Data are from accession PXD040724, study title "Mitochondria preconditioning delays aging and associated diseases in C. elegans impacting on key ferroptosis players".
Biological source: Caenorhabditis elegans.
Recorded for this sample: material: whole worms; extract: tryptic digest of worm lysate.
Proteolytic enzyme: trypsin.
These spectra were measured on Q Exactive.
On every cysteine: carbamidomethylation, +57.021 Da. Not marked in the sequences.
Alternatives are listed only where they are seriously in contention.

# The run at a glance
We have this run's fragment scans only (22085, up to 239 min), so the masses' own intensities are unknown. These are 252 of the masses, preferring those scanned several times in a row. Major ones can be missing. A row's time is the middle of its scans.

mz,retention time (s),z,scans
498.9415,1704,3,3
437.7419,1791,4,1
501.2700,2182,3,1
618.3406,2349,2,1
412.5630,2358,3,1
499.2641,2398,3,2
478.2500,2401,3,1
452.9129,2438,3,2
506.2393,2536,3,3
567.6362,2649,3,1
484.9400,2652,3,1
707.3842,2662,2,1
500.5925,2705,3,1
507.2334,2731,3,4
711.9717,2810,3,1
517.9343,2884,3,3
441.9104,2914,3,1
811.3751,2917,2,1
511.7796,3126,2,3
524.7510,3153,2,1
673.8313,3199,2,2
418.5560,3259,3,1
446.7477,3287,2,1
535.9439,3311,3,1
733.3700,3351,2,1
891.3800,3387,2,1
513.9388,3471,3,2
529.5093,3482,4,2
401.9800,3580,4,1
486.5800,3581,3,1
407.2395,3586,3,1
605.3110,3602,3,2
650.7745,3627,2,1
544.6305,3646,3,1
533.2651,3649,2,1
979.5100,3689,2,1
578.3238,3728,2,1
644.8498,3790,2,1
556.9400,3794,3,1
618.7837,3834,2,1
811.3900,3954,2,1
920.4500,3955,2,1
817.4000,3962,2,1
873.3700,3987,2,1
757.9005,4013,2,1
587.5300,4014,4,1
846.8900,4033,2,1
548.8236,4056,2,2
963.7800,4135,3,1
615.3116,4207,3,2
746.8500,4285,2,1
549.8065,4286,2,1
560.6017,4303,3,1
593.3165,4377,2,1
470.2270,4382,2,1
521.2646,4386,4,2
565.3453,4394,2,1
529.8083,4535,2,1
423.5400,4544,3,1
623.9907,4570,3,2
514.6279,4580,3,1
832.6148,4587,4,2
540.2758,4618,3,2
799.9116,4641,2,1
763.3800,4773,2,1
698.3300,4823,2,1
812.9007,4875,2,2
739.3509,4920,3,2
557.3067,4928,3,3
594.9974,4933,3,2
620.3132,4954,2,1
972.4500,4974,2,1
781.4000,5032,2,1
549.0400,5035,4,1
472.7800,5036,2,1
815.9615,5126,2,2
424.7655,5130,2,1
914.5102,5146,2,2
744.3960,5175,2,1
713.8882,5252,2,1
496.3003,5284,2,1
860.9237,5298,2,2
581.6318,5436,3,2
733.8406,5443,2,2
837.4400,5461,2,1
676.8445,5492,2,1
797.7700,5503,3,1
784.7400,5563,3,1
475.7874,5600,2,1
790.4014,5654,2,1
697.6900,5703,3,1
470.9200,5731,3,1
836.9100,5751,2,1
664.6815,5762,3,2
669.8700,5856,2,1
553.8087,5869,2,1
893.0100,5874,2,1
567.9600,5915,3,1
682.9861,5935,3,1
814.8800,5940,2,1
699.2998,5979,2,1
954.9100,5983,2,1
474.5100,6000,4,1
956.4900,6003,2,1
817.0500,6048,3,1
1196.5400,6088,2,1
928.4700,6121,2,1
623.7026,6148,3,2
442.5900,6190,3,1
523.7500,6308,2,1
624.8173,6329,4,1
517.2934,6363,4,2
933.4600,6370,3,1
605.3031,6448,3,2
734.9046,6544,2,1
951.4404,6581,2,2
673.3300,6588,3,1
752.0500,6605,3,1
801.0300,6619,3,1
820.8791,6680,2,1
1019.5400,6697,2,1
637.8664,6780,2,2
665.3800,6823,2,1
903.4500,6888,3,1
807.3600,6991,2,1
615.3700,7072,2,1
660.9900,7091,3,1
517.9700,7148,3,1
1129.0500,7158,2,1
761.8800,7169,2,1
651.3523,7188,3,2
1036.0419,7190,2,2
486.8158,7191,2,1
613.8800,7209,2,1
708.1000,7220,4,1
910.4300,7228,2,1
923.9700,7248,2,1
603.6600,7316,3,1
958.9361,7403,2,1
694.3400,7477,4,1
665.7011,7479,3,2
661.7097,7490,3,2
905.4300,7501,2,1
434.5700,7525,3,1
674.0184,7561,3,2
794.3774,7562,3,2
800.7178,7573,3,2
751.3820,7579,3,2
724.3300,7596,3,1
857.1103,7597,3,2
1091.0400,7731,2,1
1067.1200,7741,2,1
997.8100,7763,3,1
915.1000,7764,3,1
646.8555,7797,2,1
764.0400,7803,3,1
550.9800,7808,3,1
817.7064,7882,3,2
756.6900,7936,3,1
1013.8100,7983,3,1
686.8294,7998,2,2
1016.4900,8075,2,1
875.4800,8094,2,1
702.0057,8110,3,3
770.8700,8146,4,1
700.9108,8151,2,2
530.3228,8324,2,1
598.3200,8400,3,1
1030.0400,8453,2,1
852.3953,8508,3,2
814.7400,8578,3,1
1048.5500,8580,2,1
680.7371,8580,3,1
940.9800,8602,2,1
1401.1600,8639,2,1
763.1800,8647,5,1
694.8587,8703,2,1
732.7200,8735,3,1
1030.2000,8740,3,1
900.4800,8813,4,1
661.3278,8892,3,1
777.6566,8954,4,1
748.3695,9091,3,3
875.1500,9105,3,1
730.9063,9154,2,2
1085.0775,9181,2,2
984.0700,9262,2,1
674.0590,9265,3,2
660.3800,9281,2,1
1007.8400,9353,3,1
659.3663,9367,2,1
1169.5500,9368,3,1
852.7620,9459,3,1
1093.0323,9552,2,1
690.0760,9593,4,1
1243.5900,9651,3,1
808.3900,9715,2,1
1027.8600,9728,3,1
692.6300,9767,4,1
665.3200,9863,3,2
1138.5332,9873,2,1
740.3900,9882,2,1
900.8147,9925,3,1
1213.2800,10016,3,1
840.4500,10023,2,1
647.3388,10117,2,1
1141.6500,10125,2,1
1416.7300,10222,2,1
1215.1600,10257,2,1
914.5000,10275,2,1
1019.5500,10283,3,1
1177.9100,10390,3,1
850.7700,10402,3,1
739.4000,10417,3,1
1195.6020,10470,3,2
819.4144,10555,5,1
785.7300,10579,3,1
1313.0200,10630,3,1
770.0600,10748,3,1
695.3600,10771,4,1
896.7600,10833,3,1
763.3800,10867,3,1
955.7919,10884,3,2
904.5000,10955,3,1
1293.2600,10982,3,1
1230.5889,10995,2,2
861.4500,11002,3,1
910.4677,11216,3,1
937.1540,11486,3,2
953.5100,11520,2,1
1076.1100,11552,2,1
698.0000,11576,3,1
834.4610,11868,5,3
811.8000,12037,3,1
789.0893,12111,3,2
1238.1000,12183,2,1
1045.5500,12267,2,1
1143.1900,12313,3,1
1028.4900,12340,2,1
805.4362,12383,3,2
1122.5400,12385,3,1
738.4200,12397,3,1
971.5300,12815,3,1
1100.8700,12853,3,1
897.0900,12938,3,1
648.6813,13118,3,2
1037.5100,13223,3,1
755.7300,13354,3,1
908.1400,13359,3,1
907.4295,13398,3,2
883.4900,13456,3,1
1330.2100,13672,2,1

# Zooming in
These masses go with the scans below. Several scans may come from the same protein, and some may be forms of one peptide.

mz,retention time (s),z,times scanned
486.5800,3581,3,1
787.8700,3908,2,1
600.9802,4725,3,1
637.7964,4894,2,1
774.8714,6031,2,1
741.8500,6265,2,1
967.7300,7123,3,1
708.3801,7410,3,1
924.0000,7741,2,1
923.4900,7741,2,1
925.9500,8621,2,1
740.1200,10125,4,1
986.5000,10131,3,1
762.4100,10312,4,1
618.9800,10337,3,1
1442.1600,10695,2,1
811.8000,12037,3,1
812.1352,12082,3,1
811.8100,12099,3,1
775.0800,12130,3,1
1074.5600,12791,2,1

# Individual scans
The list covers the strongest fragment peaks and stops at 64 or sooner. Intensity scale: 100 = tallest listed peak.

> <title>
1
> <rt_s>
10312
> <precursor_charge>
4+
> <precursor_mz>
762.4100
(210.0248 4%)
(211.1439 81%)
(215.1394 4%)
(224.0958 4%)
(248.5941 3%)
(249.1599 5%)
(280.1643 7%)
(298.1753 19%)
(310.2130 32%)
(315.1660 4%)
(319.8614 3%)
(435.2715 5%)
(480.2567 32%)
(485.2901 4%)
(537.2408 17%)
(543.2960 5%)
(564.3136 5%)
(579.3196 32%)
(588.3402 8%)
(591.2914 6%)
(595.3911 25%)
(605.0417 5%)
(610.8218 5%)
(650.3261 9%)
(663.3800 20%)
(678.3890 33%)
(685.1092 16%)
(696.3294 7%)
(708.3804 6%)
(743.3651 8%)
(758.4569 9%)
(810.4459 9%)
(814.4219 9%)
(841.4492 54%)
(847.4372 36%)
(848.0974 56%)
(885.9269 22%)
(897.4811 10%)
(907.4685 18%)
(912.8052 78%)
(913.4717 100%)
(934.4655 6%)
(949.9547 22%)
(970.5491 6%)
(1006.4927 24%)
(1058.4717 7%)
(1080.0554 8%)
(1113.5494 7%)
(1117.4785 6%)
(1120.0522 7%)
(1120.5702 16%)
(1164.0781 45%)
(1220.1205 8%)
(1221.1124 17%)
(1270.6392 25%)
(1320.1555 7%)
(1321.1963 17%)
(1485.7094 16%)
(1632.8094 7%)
Fragment ions: 480.2567 = y4, 579.3196 = y5, 678.3890 = y6, 841.4492 = y7, 1485.7094 = y13, 743.3651 = y13²⁺, 1632.8094 = y14, 949.9547 = y16²⁺, 1006.4927 = y17²⁺, 1120.0522 = y19²⁺, 1220.1205 = y21²⁺, 1270.6392 = y22²⁺, 847.4372 = y22³⁺, 1320.1555 = y23²⁺, 912.8052 = y24³⁺, 211.1439 = b2, 310.2130 = b3, 591.2914 = y10-H2O²⁺, 215.1394 = TI internal, 280.1643 = PVT-H2O internal, 298.1753 = PVT internal, 315.1660 = ISN internal
Assignment: LPVPVTISNLIEHFSAQDDKYVVGTFR selected as M+1, probability 0.98
Protein: Replication protein A C-terminal domain-containing protein (rpa-2, Q95Y97)

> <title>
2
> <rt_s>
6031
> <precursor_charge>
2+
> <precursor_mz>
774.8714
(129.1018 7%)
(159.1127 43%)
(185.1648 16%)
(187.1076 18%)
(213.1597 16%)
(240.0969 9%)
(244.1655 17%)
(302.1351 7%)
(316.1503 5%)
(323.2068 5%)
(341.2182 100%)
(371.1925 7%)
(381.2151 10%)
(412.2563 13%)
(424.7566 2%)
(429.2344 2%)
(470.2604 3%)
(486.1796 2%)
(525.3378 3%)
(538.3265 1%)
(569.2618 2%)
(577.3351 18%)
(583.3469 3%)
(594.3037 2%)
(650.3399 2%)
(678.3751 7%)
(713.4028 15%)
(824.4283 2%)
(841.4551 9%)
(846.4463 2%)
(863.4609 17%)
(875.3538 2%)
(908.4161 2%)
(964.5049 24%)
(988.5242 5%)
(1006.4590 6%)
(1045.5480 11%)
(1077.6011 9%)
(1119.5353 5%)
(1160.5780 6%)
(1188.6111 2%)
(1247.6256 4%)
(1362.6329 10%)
Fragment ions: 244.1655 = y2, 341.2182 = y3, 412.2563 = y4, 525.3378 = y5, 713.4028 = y7, 841.4551 = y8, 988.5242 = y9, 1045.5480 = y10, 1160.5780 = y11, 1362.6329 = y13, 187.1076 = b2, 302.1351 = b3, 129.1018 = y1-H2O, 323.2068 = y3-H2O, 824.4283 = y8-NH3, 486.1796 = b5-H2O, 875.3538 = b9-H2O, 159.1127 = a2
Assignment: SVDSDGFQGMLAPPK, probability 0.99
Protein: Replication protein A C-terminal domain-containing protein (rpa-2, Q95Y97)
Probably co-isolated: VLEQLTGQTPVFSK (2+, m/z 773.93): 213.1597 = b2, 381.2151 = y3, 470.2604 = b4, 577.3351 = y5, 583.3469 = b5, 863.4609 = y8, 964.5049 = y9

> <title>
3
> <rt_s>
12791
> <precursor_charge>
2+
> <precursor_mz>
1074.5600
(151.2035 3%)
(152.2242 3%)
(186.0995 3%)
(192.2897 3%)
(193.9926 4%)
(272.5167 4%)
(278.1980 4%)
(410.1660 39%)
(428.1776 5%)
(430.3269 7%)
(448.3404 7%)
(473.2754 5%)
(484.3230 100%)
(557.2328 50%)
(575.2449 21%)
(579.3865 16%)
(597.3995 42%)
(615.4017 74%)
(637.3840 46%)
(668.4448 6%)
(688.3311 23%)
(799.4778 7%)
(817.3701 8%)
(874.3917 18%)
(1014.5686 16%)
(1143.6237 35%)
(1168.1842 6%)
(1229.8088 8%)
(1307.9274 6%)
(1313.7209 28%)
Fragment ions: 484.3230 = y4, 597.3995 = y5, 668.4448 = y6, 799.4778 = y7, 1014.5686 = y9, 1143.6237 = y10, 1313.7209 = y12, 428.1776 = b4-NH3, 575.2449 = b5-NH3, 688.3311 = b6-NH3, 817.3701 = b7-NH3, 874.3917 = b8-NH3
Assignment: QTQSFLEGIESQMALPVLR selected as M+1, probability 0.75; or QTQ[Deamidated]SFLEGIESQMALPVLR, probability 0.10; or none of these, probability 0.15
A deamidated peptide is hard to tell from a heavier isotope of the unmodified one.
Protein: Eukaryotic translation initiation factor 3 subunit L (eif-3.L, Q95QW0)

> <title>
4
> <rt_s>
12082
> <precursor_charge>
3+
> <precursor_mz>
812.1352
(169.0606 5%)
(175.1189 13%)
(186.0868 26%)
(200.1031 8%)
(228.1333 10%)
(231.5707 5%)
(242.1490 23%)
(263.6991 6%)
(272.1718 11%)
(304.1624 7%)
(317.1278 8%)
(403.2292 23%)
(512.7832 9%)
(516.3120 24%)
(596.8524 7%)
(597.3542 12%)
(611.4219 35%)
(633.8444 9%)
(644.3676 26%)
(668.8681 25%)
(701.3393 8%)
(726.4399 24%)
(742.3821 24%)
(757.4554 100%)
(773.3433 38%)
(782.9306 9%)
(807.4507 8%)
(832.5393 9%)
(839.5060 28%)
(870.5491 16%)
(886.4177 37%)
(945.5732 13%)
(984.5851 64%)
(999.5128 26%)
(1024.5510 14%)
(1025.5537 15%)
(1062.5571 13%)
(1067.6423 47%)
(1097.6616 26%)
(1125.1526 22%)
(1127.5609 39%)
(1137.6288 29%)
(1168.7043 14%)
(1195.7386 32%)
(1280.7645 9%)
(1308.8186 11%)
Fragment ions: 175.1189 = y1, 304.1624 = y2, 403.2292 = y3, 516.3120 = y4, 644.3676 = y5, 757.4554 = y6, 870.5491 = y7, 984.5851 = y8, 1097.6616 = y9, 1168.7043 = y10, 945.5732 = y16²⁺, 1125.1526 = y19²⁺, 186.0868 = b2, 317.1278 = b3, 701.3393 = b6, 1024.5510 = b9, 512.7832 = b9²⁺, 1137.6288 = b10, 633.8444 = b11²⁺, 782.9306 = b14²⁺, 169.0606 = b2-NH3, 228.1333 = LN internal, 242.1490 = IQ internal, 1025.5537 = b9 13C
Assignment: GQMIDRPLLLQ[Deamidated]ALNIIQLVER, probability 0.98
Protein: Citramalyl-CoA lyase, mitochondrial (C01G10.7, Q93167)

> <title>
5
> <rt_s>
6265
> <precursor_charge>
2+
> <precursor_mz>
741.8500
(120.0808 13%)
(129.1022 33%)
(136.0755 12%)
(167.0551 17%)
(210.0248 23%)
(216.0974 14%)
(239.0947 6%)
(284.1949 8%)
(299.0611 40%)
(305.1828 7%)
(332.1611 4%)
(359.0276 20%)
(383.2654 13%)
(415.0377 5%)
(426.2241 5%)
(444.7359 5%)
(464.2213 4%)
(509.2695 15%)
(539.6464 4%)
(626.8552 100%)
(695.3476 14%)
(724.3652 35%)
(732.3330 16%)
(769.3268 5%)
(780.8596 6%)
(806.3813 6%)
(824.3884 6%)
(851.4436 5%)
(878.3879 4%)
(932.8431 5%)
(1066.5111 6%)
Fragment ions: 305.1828 = y3, 509.2695 = y5, 695.3476 = y6, 1066.5111 = y9, 216.0974 = b2, 129.1022 = y1-H2O, 806.3813 = y7-NH3, 769.3268 = b7-H2O, 732.3330 = parent-H2O²⁺, 120.0808 = imm(F)
Assignment: QSAEGWQWGFTGK selected as M+1, probability 0.90
Protein: Citramalyl-CoA lyase, mitochondrial (C01G10.7, Q93167)

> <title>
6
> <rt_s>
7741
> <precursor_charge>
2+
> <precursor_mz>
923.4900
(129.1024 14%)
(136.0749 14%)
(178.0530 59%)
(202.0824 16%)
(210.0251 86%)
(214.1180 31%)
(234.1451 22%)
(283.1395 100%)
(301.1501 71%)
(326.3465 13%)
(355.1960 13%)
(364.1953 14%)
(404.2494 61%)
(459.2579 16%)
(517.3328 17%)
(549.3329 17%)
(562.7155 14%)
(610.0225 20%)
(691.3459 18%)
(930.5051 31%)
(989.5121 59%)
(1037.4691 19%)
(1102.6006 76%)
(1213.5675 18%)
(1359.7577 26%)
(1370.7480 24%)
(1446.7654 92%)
Fragment ions: 234.1451 = y2, 404.2494 = y4, 517.3328 = y5, 989.5121 = y9, 1102.6006 = y10, 1446.7654 = y14, 214.1180 = b2, 301.1501 = b3, 129.1024 = y1-H2O, 283.1395 = b3-H2O, 202.0824 = NS internal
Assignment: VNSVSSGLLEDDIIAVSK, probability 0.99
Protein: Citramalyl-CoA lyase, mitochondrial (C01G10.7, Q93167)

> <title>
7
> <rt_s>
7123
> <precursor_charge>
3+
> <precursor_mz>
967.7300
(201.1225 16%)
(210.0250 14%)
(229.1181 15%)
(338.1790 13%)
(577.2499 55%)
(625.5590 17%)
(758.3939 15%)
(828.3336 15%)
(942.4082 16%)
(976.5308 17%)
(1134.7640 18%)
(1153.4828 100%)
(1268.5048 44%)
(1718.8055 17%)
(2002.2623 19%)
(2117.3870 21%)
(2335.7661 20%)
Fragment ions: 338.1790 = y2, 942.4082 = y7, 1153.4828 = y9, 577.2499 = y9²⁺, 1268.5048 = y10, 229.1181 = b2, 201.1225 = a2
Assignment: DISQDGTTYTYDLCDPNNTEMEYR, probability 0.60; or none of these, probability 0.40
Protein: Replication protein A C-terminal domain-containing protein (rpa-2, Q95Y97), if the peptide is right

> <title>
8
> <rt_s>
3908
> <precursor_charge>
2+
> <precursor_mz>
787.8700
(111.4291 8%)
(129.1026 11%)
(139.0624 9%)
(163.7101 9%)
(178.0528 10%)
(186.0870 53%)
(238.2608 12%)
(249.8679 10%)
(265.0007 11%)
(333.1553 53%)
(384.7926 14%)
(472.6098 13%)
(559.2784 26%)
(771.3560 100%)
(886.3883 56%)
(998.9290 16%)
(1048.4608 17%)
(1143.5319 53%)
Fragment ions: 559.2784 = y5, 771.3560 = y7, 886.3883 = y8, 1143.5319 = y11, 186.0870 = b2, 333.1553 = b3
Assignment: GQFVGTVDPDSPAER, probability 0.90
Protein: Na(+)/H(+) exchange regulatory cofactor-like protein nrfl-1 (nrfl-1, G5EDM4)

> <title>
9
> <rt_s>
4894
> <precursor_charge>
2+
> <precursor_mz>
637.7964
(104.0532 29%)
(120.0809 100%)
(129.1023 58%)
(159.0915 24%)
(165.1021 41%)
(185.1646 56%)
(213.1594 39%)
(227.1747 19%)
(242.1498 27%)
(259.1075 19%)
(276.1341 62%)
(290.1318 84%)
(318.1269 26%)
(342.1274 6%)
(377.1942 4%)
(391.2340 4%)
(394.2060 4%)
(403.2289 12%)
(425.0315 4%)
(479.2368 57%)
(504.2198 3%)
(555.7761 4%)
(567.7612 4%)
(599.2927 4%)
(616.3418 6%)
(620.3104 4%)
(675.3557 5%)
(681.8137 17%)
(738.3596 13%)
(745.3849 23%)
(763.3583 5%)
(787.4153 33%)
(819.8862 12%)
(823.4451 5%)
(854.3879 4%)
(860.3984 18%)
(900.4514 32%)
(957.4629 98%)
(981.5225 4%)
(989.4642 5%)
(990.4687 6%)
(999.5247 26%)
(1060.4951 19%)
Fragment ions: 403.2289 = y3, 616.3418 = y5, 745.3849 = y6, 957.4629 = y8, 479.2368 = y8²⁺, 318.1269 = b2, 290.1318 = a2, 342.1274 = PDE internal, 104.0532 = imm(M), 159.0915 = imm(W)
Assignment: MWPDENVVER, probability 0.99
Protein: Eukaryotic translation initiation factor 3 subunit L (eif-3.L, Q95QW0)

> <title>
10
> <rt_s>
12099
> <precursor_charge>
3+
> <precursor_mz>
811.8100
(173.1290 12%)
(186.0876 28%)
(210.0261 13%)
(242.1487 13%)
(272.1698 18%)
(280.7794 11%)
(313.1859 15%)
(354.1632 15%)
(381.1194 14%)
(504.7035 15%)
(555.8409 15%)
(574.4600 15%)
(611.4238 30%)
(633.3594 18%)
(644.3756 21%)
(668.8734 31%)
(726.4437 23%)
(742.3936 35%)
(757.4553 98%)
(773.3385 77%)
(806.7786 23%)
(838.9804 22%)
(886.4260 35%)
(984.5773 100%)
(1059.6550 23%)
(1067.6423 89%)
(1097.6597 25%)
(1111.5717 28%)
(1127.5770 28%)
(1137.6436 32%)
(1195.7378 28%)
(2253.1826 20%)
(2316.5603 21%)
Against scan 4, this peptide measures about 0.98 Da lighter. The peaks in common include that scan's b2, b10, y5, y6, y8 and y9. Shifted by that mass, divided by the ion's charge: that scan's b11²⁺ to 633.3594.
Fragment ions: 644.3756 = y5, 757.4553 = y6, 984.5773 = y8, 1097.6597 = y9, 186.0876 = b2, 1137.6436 = b10, 633.3594 = b11²⁺, 668.8734 = b12²⁺, 838.9804 = b15²⁺, 313.1859 = LQA internal
Assignment: GQMIDRPLLLQALNIIQLVER, probability 0.90
Protein: Citramalyl-CoA lyase, mitochondrial (C01G10.7, Q93167)

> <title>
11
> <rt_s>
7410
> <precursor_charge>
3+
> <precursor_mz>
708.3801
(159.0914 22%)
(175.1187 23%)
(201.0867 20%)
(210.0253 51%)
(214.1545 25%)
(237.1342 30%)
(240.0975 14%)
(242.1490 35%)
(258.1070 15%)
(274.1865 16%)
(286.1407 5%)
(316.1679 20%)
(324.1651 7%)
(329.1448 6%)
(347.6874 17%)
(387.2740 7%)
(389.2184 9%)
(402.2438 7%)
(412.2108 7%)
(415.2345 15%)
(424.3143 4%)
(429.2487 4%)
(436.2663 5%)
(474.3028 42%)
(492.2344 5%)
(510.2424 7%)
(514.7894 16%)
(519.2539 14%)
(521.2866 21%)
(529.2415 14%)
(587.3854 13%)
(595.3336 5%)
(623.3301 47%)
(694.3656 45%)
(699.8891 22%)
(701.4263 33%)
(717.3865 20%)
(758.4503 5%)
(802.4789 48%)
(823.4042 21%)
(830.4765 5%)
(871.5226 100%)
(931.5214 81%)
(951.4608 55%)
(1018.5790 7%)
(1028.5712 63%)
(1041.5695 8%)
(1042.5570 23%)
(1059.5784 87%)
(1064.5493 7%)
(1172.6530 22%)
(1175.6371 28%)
Fragment ions: 175.1187 = y1, 274.1865 = y2, 387.2740 = y3, 474.3028 = y4, 587.3854 = y5, 701.4263 = y6, 802.4789 = y7, 931.5214 = y8, 1059.5784 = y9, 1172.6530 = y10, 237.1342 = b2, 324.1651 = b3, 510.2424 = b4, 623.3301 = b5, 694.3656 = b6, 347.6874 = b6²⁺, 823.4042 = b7, 412.2108 = b7²⁺, 951.4608 = b8, 1064.5493 = b9, 1041.5695 = y9-H2O, 1042.5570 = y9-NH3, 521.2866 = y9-H2O²⁺, 492.2344 = b4-H2O, 595.3336 = a5, 201.0867 = AE internal, 214.1545 = QI-CO internal, 240.0975 = EQ-H2O internal, 242.1490 = QI internal, 258.1070 = EQ internal, 329.1448 = AEQ internal, 159.0914 = imm(W)
Assignment: HVSWIAEQIQETNISIVR, probability 0.99
Protein: Replication protein A C-terminal domain-containing protein (rpa-2, Q95Y97)

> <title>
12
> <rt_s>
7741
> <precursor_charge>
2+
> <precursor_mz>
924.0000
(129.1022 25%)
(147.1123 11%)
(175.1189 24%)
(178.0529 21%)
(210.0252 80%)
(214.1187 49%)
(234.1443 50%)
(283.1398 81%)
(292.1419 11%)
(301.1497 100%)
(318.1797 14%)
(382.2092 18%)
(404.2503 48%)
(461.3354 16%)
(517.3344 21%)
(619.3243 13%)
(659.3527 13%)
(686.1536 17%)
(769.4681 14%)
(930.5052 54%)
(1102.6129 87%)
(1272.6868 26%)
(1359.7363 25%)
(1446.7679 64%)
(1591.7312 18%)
Fragment ions: 147.1123 = y1, 234.1443 = y2, 404.2503 = y4, 517.3344 = y5, 1359.7363 = y13, 1446.7679 = y14, 214.1187 = b2, 301.1497 = b3, 129.1022 = y1-H2O, 283.1398 = b3-H2O, 382.2092 = b4-H2O
Assignment: VNSVSSGLLEDDIIAVSK selected as M+1, probability 0.99
Protein: Citramalyl-CoA lyase, mitochondrial (C01G10.7, Q93167)

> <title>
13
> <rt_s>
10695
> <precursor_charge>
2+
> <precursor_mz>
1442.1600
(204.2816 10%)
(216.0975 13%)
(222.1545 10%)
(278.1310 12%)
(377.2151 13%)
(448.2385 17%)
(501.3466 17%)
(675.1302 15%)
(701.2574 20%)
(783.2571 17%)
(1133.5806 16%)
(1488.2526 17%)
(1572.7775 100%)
Fragment ions: 1133.5806 = y9, 1572.7775 = y13, 216.0975 = b2
Assignment: TNTFSSSADEDGVPNEVADYLVYFSR, probability 0.60; or none of these, probability 0.40
Protein: Eukaryotic translation initiation factor 3 subunit L (eif-3.L, Q95QW0), if the peptide is right

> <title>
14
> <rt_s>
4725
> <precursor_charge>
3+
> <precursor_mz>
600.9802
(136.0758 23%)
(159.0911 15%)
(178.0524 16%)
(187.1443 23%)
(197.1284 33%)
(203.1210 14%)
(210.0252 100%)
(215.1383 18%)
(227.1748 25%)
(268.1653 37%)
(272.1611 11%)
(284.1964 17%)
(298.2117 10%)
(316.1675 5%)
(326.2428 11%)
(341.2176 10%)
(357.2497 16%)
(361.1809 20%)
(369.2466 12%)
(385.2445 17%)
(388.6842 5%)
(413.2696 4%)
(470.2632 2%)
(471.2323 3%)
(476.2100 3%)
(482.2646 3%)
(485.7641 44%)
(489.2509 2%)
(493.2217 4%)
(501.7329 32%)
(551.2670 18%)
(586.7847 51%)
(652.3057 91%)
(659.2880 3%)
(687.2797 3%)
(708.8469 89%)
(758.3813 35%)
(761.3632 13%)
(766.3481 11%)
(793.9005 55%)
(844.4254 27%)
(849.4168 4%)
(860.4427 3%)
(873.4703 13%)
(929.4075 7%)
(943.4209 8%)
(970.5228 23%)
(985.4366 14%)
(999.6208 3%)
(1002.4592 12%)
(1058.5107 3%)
Fragment ions: 361.1809 = y3, 476.2100 = y4, 388.6842 = y7²⁺, 1002.4592 = y9, 501.7329 = y9²⁺, 551.2670 = y10²⁺, 586.7847 = y11²⁺, 652.3057 = y12²⁺, 708.8469 = y13²⁺, 758.3813 = y14²⁺, 793.9005 = y15²⁺, 844.4254 = y16²⁺, 215.1383 = b2, 385.2445 = b4, 985.4366 = y9-NH3, 493.2217 = y9-NH3²⁺, 197.1284 = b2-H2O, 268.1653 = b3-H2O, 187.1443 = a2, 357.2497 = a4, 272.1611 = TAV internal, 284.1964 = AVL internal, 316.1675 = LMA internal
Assignment: ITAVLMAVPEGSRDEGR, probability 0.99
Protein: Replication protein A C-terminal domain-containing protein (rpa-2, Q95Y97)

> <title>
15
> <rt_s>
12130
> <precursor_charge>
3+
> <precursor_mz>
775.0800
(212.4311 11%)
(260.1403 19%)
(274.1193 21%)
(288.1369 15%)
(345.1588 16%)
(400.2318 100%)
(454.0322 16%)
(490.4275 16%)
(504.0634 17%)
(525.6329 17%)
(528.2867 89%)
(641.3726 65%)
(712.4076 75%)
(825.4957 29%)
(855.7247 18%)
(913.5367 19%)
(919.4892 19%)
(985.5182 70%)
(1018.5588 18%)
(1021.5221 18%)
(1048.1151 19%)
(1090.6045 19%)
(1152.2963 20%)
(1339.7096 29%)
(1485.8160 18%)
Fragment ions: 400.2318 = y3, 528.2867 = y4, 641.3726 = y5, 712.4076 = y6, 825.4957 = y7, 985.5182 = y8, 1018.5588 = y17²⁺, 288.1369 = b2, 260.1403 = a2, 274.1193 = IC internal, 345.1588 = AIC internal
Assignment: TWDQLFHLLAICLAIQPQR, probability 0.90
Protein: Eukaryotic translation initiation factor 3 subunit L (eif-3.L, Q95QW0)

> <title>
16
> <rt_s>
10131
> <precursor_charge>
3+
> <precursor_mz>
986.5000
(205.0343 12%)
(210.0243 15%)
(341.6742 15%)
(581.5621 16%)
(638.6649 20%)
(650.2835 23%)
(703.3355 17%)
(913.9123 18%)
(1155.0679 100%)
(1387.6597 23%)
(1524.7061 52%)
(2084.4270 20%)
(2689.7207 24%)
Fragment ions: 1387.6597 = y11, 1524.7061 = y12, 1155.0679 = y19²⁺
Assignment: GIYNTVPTCLVTLHYFVGFSHLMMR selected as M+1, probability 0.55; or none of these, probability 0.45
Protein: Eukaryotic translation initiation factor 3 subunit L (eif-3.L, Q95QW0), if the peptide is right

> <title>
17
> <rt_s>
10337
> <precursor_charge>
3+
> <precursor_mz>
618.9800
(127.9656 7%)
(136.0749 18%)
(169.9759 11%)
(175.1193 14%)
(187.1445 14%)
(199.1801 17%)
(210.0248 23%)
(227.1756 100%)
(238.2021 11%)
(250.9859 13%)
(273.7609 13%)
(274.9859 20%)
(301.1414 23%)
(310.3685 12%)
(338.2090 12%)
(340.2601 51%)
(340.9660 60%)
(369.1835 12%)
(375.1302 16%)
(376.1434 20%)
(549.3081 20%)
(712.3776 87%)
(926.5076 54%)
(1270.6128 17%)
Fragment ions: 175.1193 = y1, 549.3081 = y4, 712.3776 = y5, 926.5076 = y7, 375.1302 = b3, 136.0749 = imm(Y)
Assignment: VDCPEDLVTIYNIFR selected as M+1, probability 0.90
Protein: Citramalyl-CoA lyase, mitochondrial (C01G10.7, Q93167)

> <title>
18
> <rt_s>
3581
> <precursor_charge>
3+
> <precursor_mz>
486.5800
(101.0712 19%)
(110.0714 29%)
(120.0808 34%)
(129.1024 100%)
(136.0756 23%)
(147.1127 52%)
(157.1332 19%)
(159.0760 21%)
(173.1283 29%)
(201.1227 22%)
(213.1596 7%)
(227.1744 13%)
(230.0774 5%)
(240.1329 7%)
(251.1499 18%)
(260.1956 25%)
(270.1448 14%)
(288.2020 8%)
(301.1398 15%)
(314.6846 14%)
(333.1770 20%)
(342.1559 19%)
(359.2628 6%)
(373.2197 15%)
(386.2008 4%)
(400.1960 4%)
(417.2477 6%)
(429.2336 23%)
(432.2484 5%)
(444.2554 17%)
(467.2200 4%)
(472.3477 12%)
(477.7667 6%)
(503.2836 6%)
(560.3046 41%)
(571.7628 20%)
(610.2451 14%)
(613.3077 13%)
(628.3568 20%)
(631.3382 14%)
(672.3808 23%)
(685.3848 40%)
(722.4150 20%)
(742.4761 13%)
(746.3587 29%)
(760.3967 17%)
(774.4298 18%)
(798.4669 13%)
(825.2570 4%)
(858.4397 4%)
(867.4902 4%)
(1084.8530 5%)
Fragment ions: 147.1127 = y1, 333.1770 = y3, 503.2836 = y5, 560.3046 = y6, 631.3382 = y7, 746.3587 = y8, 342.1559 = b3, 613.3077 = b6, 129.1024 = y1-H2O, 429.2336 = y4-NH3, 110.0714 = imm(H), 120.0808 = imm(F)
Assignment: GHFIGTVDAGGIGEK, probability 0.90
Protein: Na(+)/H(+) exchange regulatory cofactor-like protein nrfl-1 (nrfl-1, G5EDM4)

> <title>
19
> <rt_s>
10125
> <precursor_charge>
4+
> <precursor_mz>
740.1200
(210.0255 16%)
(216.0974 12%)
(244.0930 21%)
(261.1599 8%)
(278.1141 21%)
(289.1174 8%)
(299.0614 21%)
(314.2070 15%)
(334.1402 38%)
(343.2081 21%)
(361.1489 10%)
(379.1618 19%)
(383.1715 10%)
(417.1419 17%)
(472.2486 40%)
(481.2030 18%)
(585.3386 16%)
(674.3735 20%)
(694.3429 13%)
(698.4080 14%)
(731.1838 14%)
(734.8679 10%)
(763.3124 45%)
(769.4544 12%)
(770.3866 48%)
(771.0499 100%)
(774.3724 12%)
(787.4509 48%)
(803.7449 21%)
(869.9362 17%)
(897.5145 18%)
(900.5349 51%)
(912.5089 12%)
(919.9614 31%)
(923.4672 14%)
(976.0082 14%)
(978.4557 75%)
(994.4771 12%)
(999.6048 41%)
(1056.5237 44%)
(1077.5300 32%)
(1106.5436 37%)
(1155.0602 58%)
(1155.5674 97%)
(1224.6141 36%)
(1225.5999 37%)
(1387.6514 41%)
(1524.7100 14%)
Fragment ions: 774.3724 = y6, 978.4557 = y8, 1077.5300 = y9, 1224.6141 = y10, 1387.6514 = y11, 694.3429 = y11²⁺, 1524.7100 = y12, 869.9362 = y14²⁺, 976.0082 = y16²⁺, 1106.5436 = y18²⁺, 1155.0602 = y19²⁺, 770.3866 = y19³⁺, 314.2070 = LVT internal, 361.1489 = YNT-H2O internal, 379.1618 = YNT internal, 1155.5674 = y19²⁺ 13C
Assignment: GIYNTVPTCLVTLHYFVGFSHLMMR selected as M+1, probability 0.50; or GIYN[Deamidated]TVPTCLVTLHYFVGFSHLMMR, probability 0.40
A deamidated peptide is hard to tell from a heavier isotope of the unmodified one.
Protein: Eukaryotic translation initiation factor 3 subunit L (eif-3.L, Q95QW0)

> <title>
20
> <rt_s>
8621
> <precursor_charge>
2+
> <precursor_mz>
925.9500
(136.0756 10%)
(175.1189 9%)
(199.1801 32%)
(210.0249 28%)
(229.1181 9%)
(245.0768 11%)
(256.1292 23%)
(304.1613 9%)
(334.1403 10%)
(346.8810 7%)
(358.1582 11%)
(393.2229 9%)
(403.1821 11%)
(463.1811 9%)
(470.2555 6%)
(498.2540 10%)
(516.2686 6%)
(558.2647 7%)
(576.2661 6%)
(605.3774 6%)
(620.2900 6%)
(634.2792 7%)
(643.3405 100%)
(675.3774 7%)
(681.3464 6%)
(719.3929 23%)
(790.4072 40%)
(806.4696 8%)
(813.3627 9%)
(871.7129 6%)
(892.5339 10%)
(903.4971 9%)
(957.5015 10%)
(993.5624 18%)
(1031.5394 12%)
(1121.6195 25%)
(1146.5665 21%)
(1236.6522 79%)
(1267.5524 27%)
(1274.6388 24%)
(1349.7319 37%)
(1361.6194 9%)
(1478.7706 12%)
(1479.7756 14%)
Fragment ions: 175.1189 = y1, 304.1613 = y2, 643.3405 = y5, 790.4072 = y6, 903.4971 = y7, 1031.5394 = y8, 1146.5665 = y9, 1274.6388 = y10, 334.1403 = b3, 463.1811 = b4, 576.2661 = b5, 358.1582 = DEL internal
Assignment: AFDELQDQLFPIEER selected as M+1, probability 0.90

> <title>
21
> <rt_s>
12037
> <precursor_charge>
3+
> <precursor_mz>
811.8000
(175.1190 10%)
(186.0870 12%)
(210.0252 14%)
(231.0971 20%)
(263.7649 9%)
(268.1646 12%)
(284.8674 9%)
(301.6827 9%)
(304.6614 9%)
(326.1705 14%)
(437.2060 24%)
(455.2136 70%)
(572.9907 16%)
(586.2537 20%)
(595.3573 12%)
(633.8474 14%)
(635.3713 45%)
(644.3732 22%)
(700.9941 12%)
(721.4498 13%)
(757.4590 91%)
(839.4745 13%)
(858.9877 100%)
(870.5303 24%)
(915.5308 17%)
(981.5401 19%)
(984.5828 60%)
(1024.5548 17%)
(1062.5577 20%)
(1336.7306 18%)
Same precursor as scan 10. The peaks in common include scan 10's b2, y5, y6 and y8.
Fragment ions: 175.1190 = y1, 644.3732 = y5, 757.4590 = y6, 870.5303 = y7, 984.5828 = y8, 186.0870 = b2, 1024.5548 = b9, 1336.7306 = b12
Assignment: GQMIDRPLLLQALNIIQLVER, probability 0.90
Protein: Citramalyl-CoA lyase, mitochondrial (C01G10.7, Q93167)

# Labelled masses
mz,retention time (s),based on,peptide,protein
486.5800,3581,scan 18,GHFIGTVDAGGIGEK,nrfl-1
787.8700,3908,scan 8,GQFVGTVDPDSPAER,nrfl-1
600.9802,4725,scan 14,ITAVLMAVPEGSRDEGR,rpa-2
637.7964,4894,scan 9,MWPDENVVER,eif-3.L
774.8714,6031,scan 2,SVDSDGFQGMLAPPK,rpa-2
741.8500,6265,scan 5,QSAEGWQWGFTGK selected as M+1,C01G10.7
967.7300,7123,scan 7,DISQDGTTYTYDLCDPNNTEMEYR (uncertain),"rpa-2, if the peptide is right"
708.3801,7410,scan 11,HVSWIAEQIQETNISIVR,rpa-2
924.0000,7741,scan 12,VNSVSSGLLEDDIIAVSK selected as M+1,C01G10.7
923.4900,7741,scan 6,VNSVSSGLLEDDIIAVSK,C01G10.7
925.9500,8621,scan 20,AFDELQDQLFPIEER selected as M+1,-
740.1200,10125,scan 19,GIYNTVPTCLVTLHYFVGFSHLMMR selected as M+1 (uncertain),eif-3.L
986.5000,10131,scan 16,GIYNTVPTCLVTLHYFVGFSHLMMR selected as M+1 (uncertain),"eif-3.L, if the peptide is right"
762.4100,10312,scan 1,LPVPVTISNLIEHFSAQDDKYVVGTFR selected as M+1,rpa-2
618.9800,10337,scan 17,VDCPEDLVTIYNIFR selected as M+1,C01G10.7
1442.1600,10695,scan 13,TNTFSSSADEDGVPNEVADYLVYFSR (uncertain),"eif-3.L, if the peptide is right"
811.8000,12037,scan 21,GQMIDRPLLLQALNIIQLVER,C01G10.7
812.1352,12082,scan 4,GQMIDRPLLLQ[Deamidated]ALNIIQLVER,C01G10.7
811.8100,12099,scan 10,GQMIDRPLLLQALNIIQLVER,C01G10.7
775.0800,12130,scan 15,TWDQLFHLLAICLAIQPQR,eif-3.L
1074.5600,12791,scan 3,QTQSFLEGIESQMALPVLR selected as M+1 (uncertain),eif-3.L

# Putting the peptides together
- Scans 1, 2, 11 and 14: 4 peptides of Replication protein A C-terminal domain-containing protein (rpa-2, Q95Y97). These scans cover residues 39-65, 175-189 and 230-264 of its 288 residues. Scan 7 may belong here too.
- Scans 3, 9, 15 and 19: 4 peptides of Eukaryotic translation initiation factor 3 subunit L (eif-3.L, Q95QW0). These scans cover residues 75-84, 271-295, 335-353 and 413-431 of its 537 residues. Scans 13 and 16 may belong here too.
- Scans 4, 5, 6, 10, 12, 17 and 21: 4 peptides of Citramalyl-CoA lyase, mitochondrial (C01G10.7, Q93167). These scans cover residues 91-108, 121-135, 242-254 and 301-321 of its 324 residues.
- Scans 8 and 18: 2 peptides of Na(+)/H(+) exchange regulatory cofactor-like protein nrfl-1 (nrfl-1, G5EDM4). These scans cover residues 36-50 and 166-180 of its 467 residues.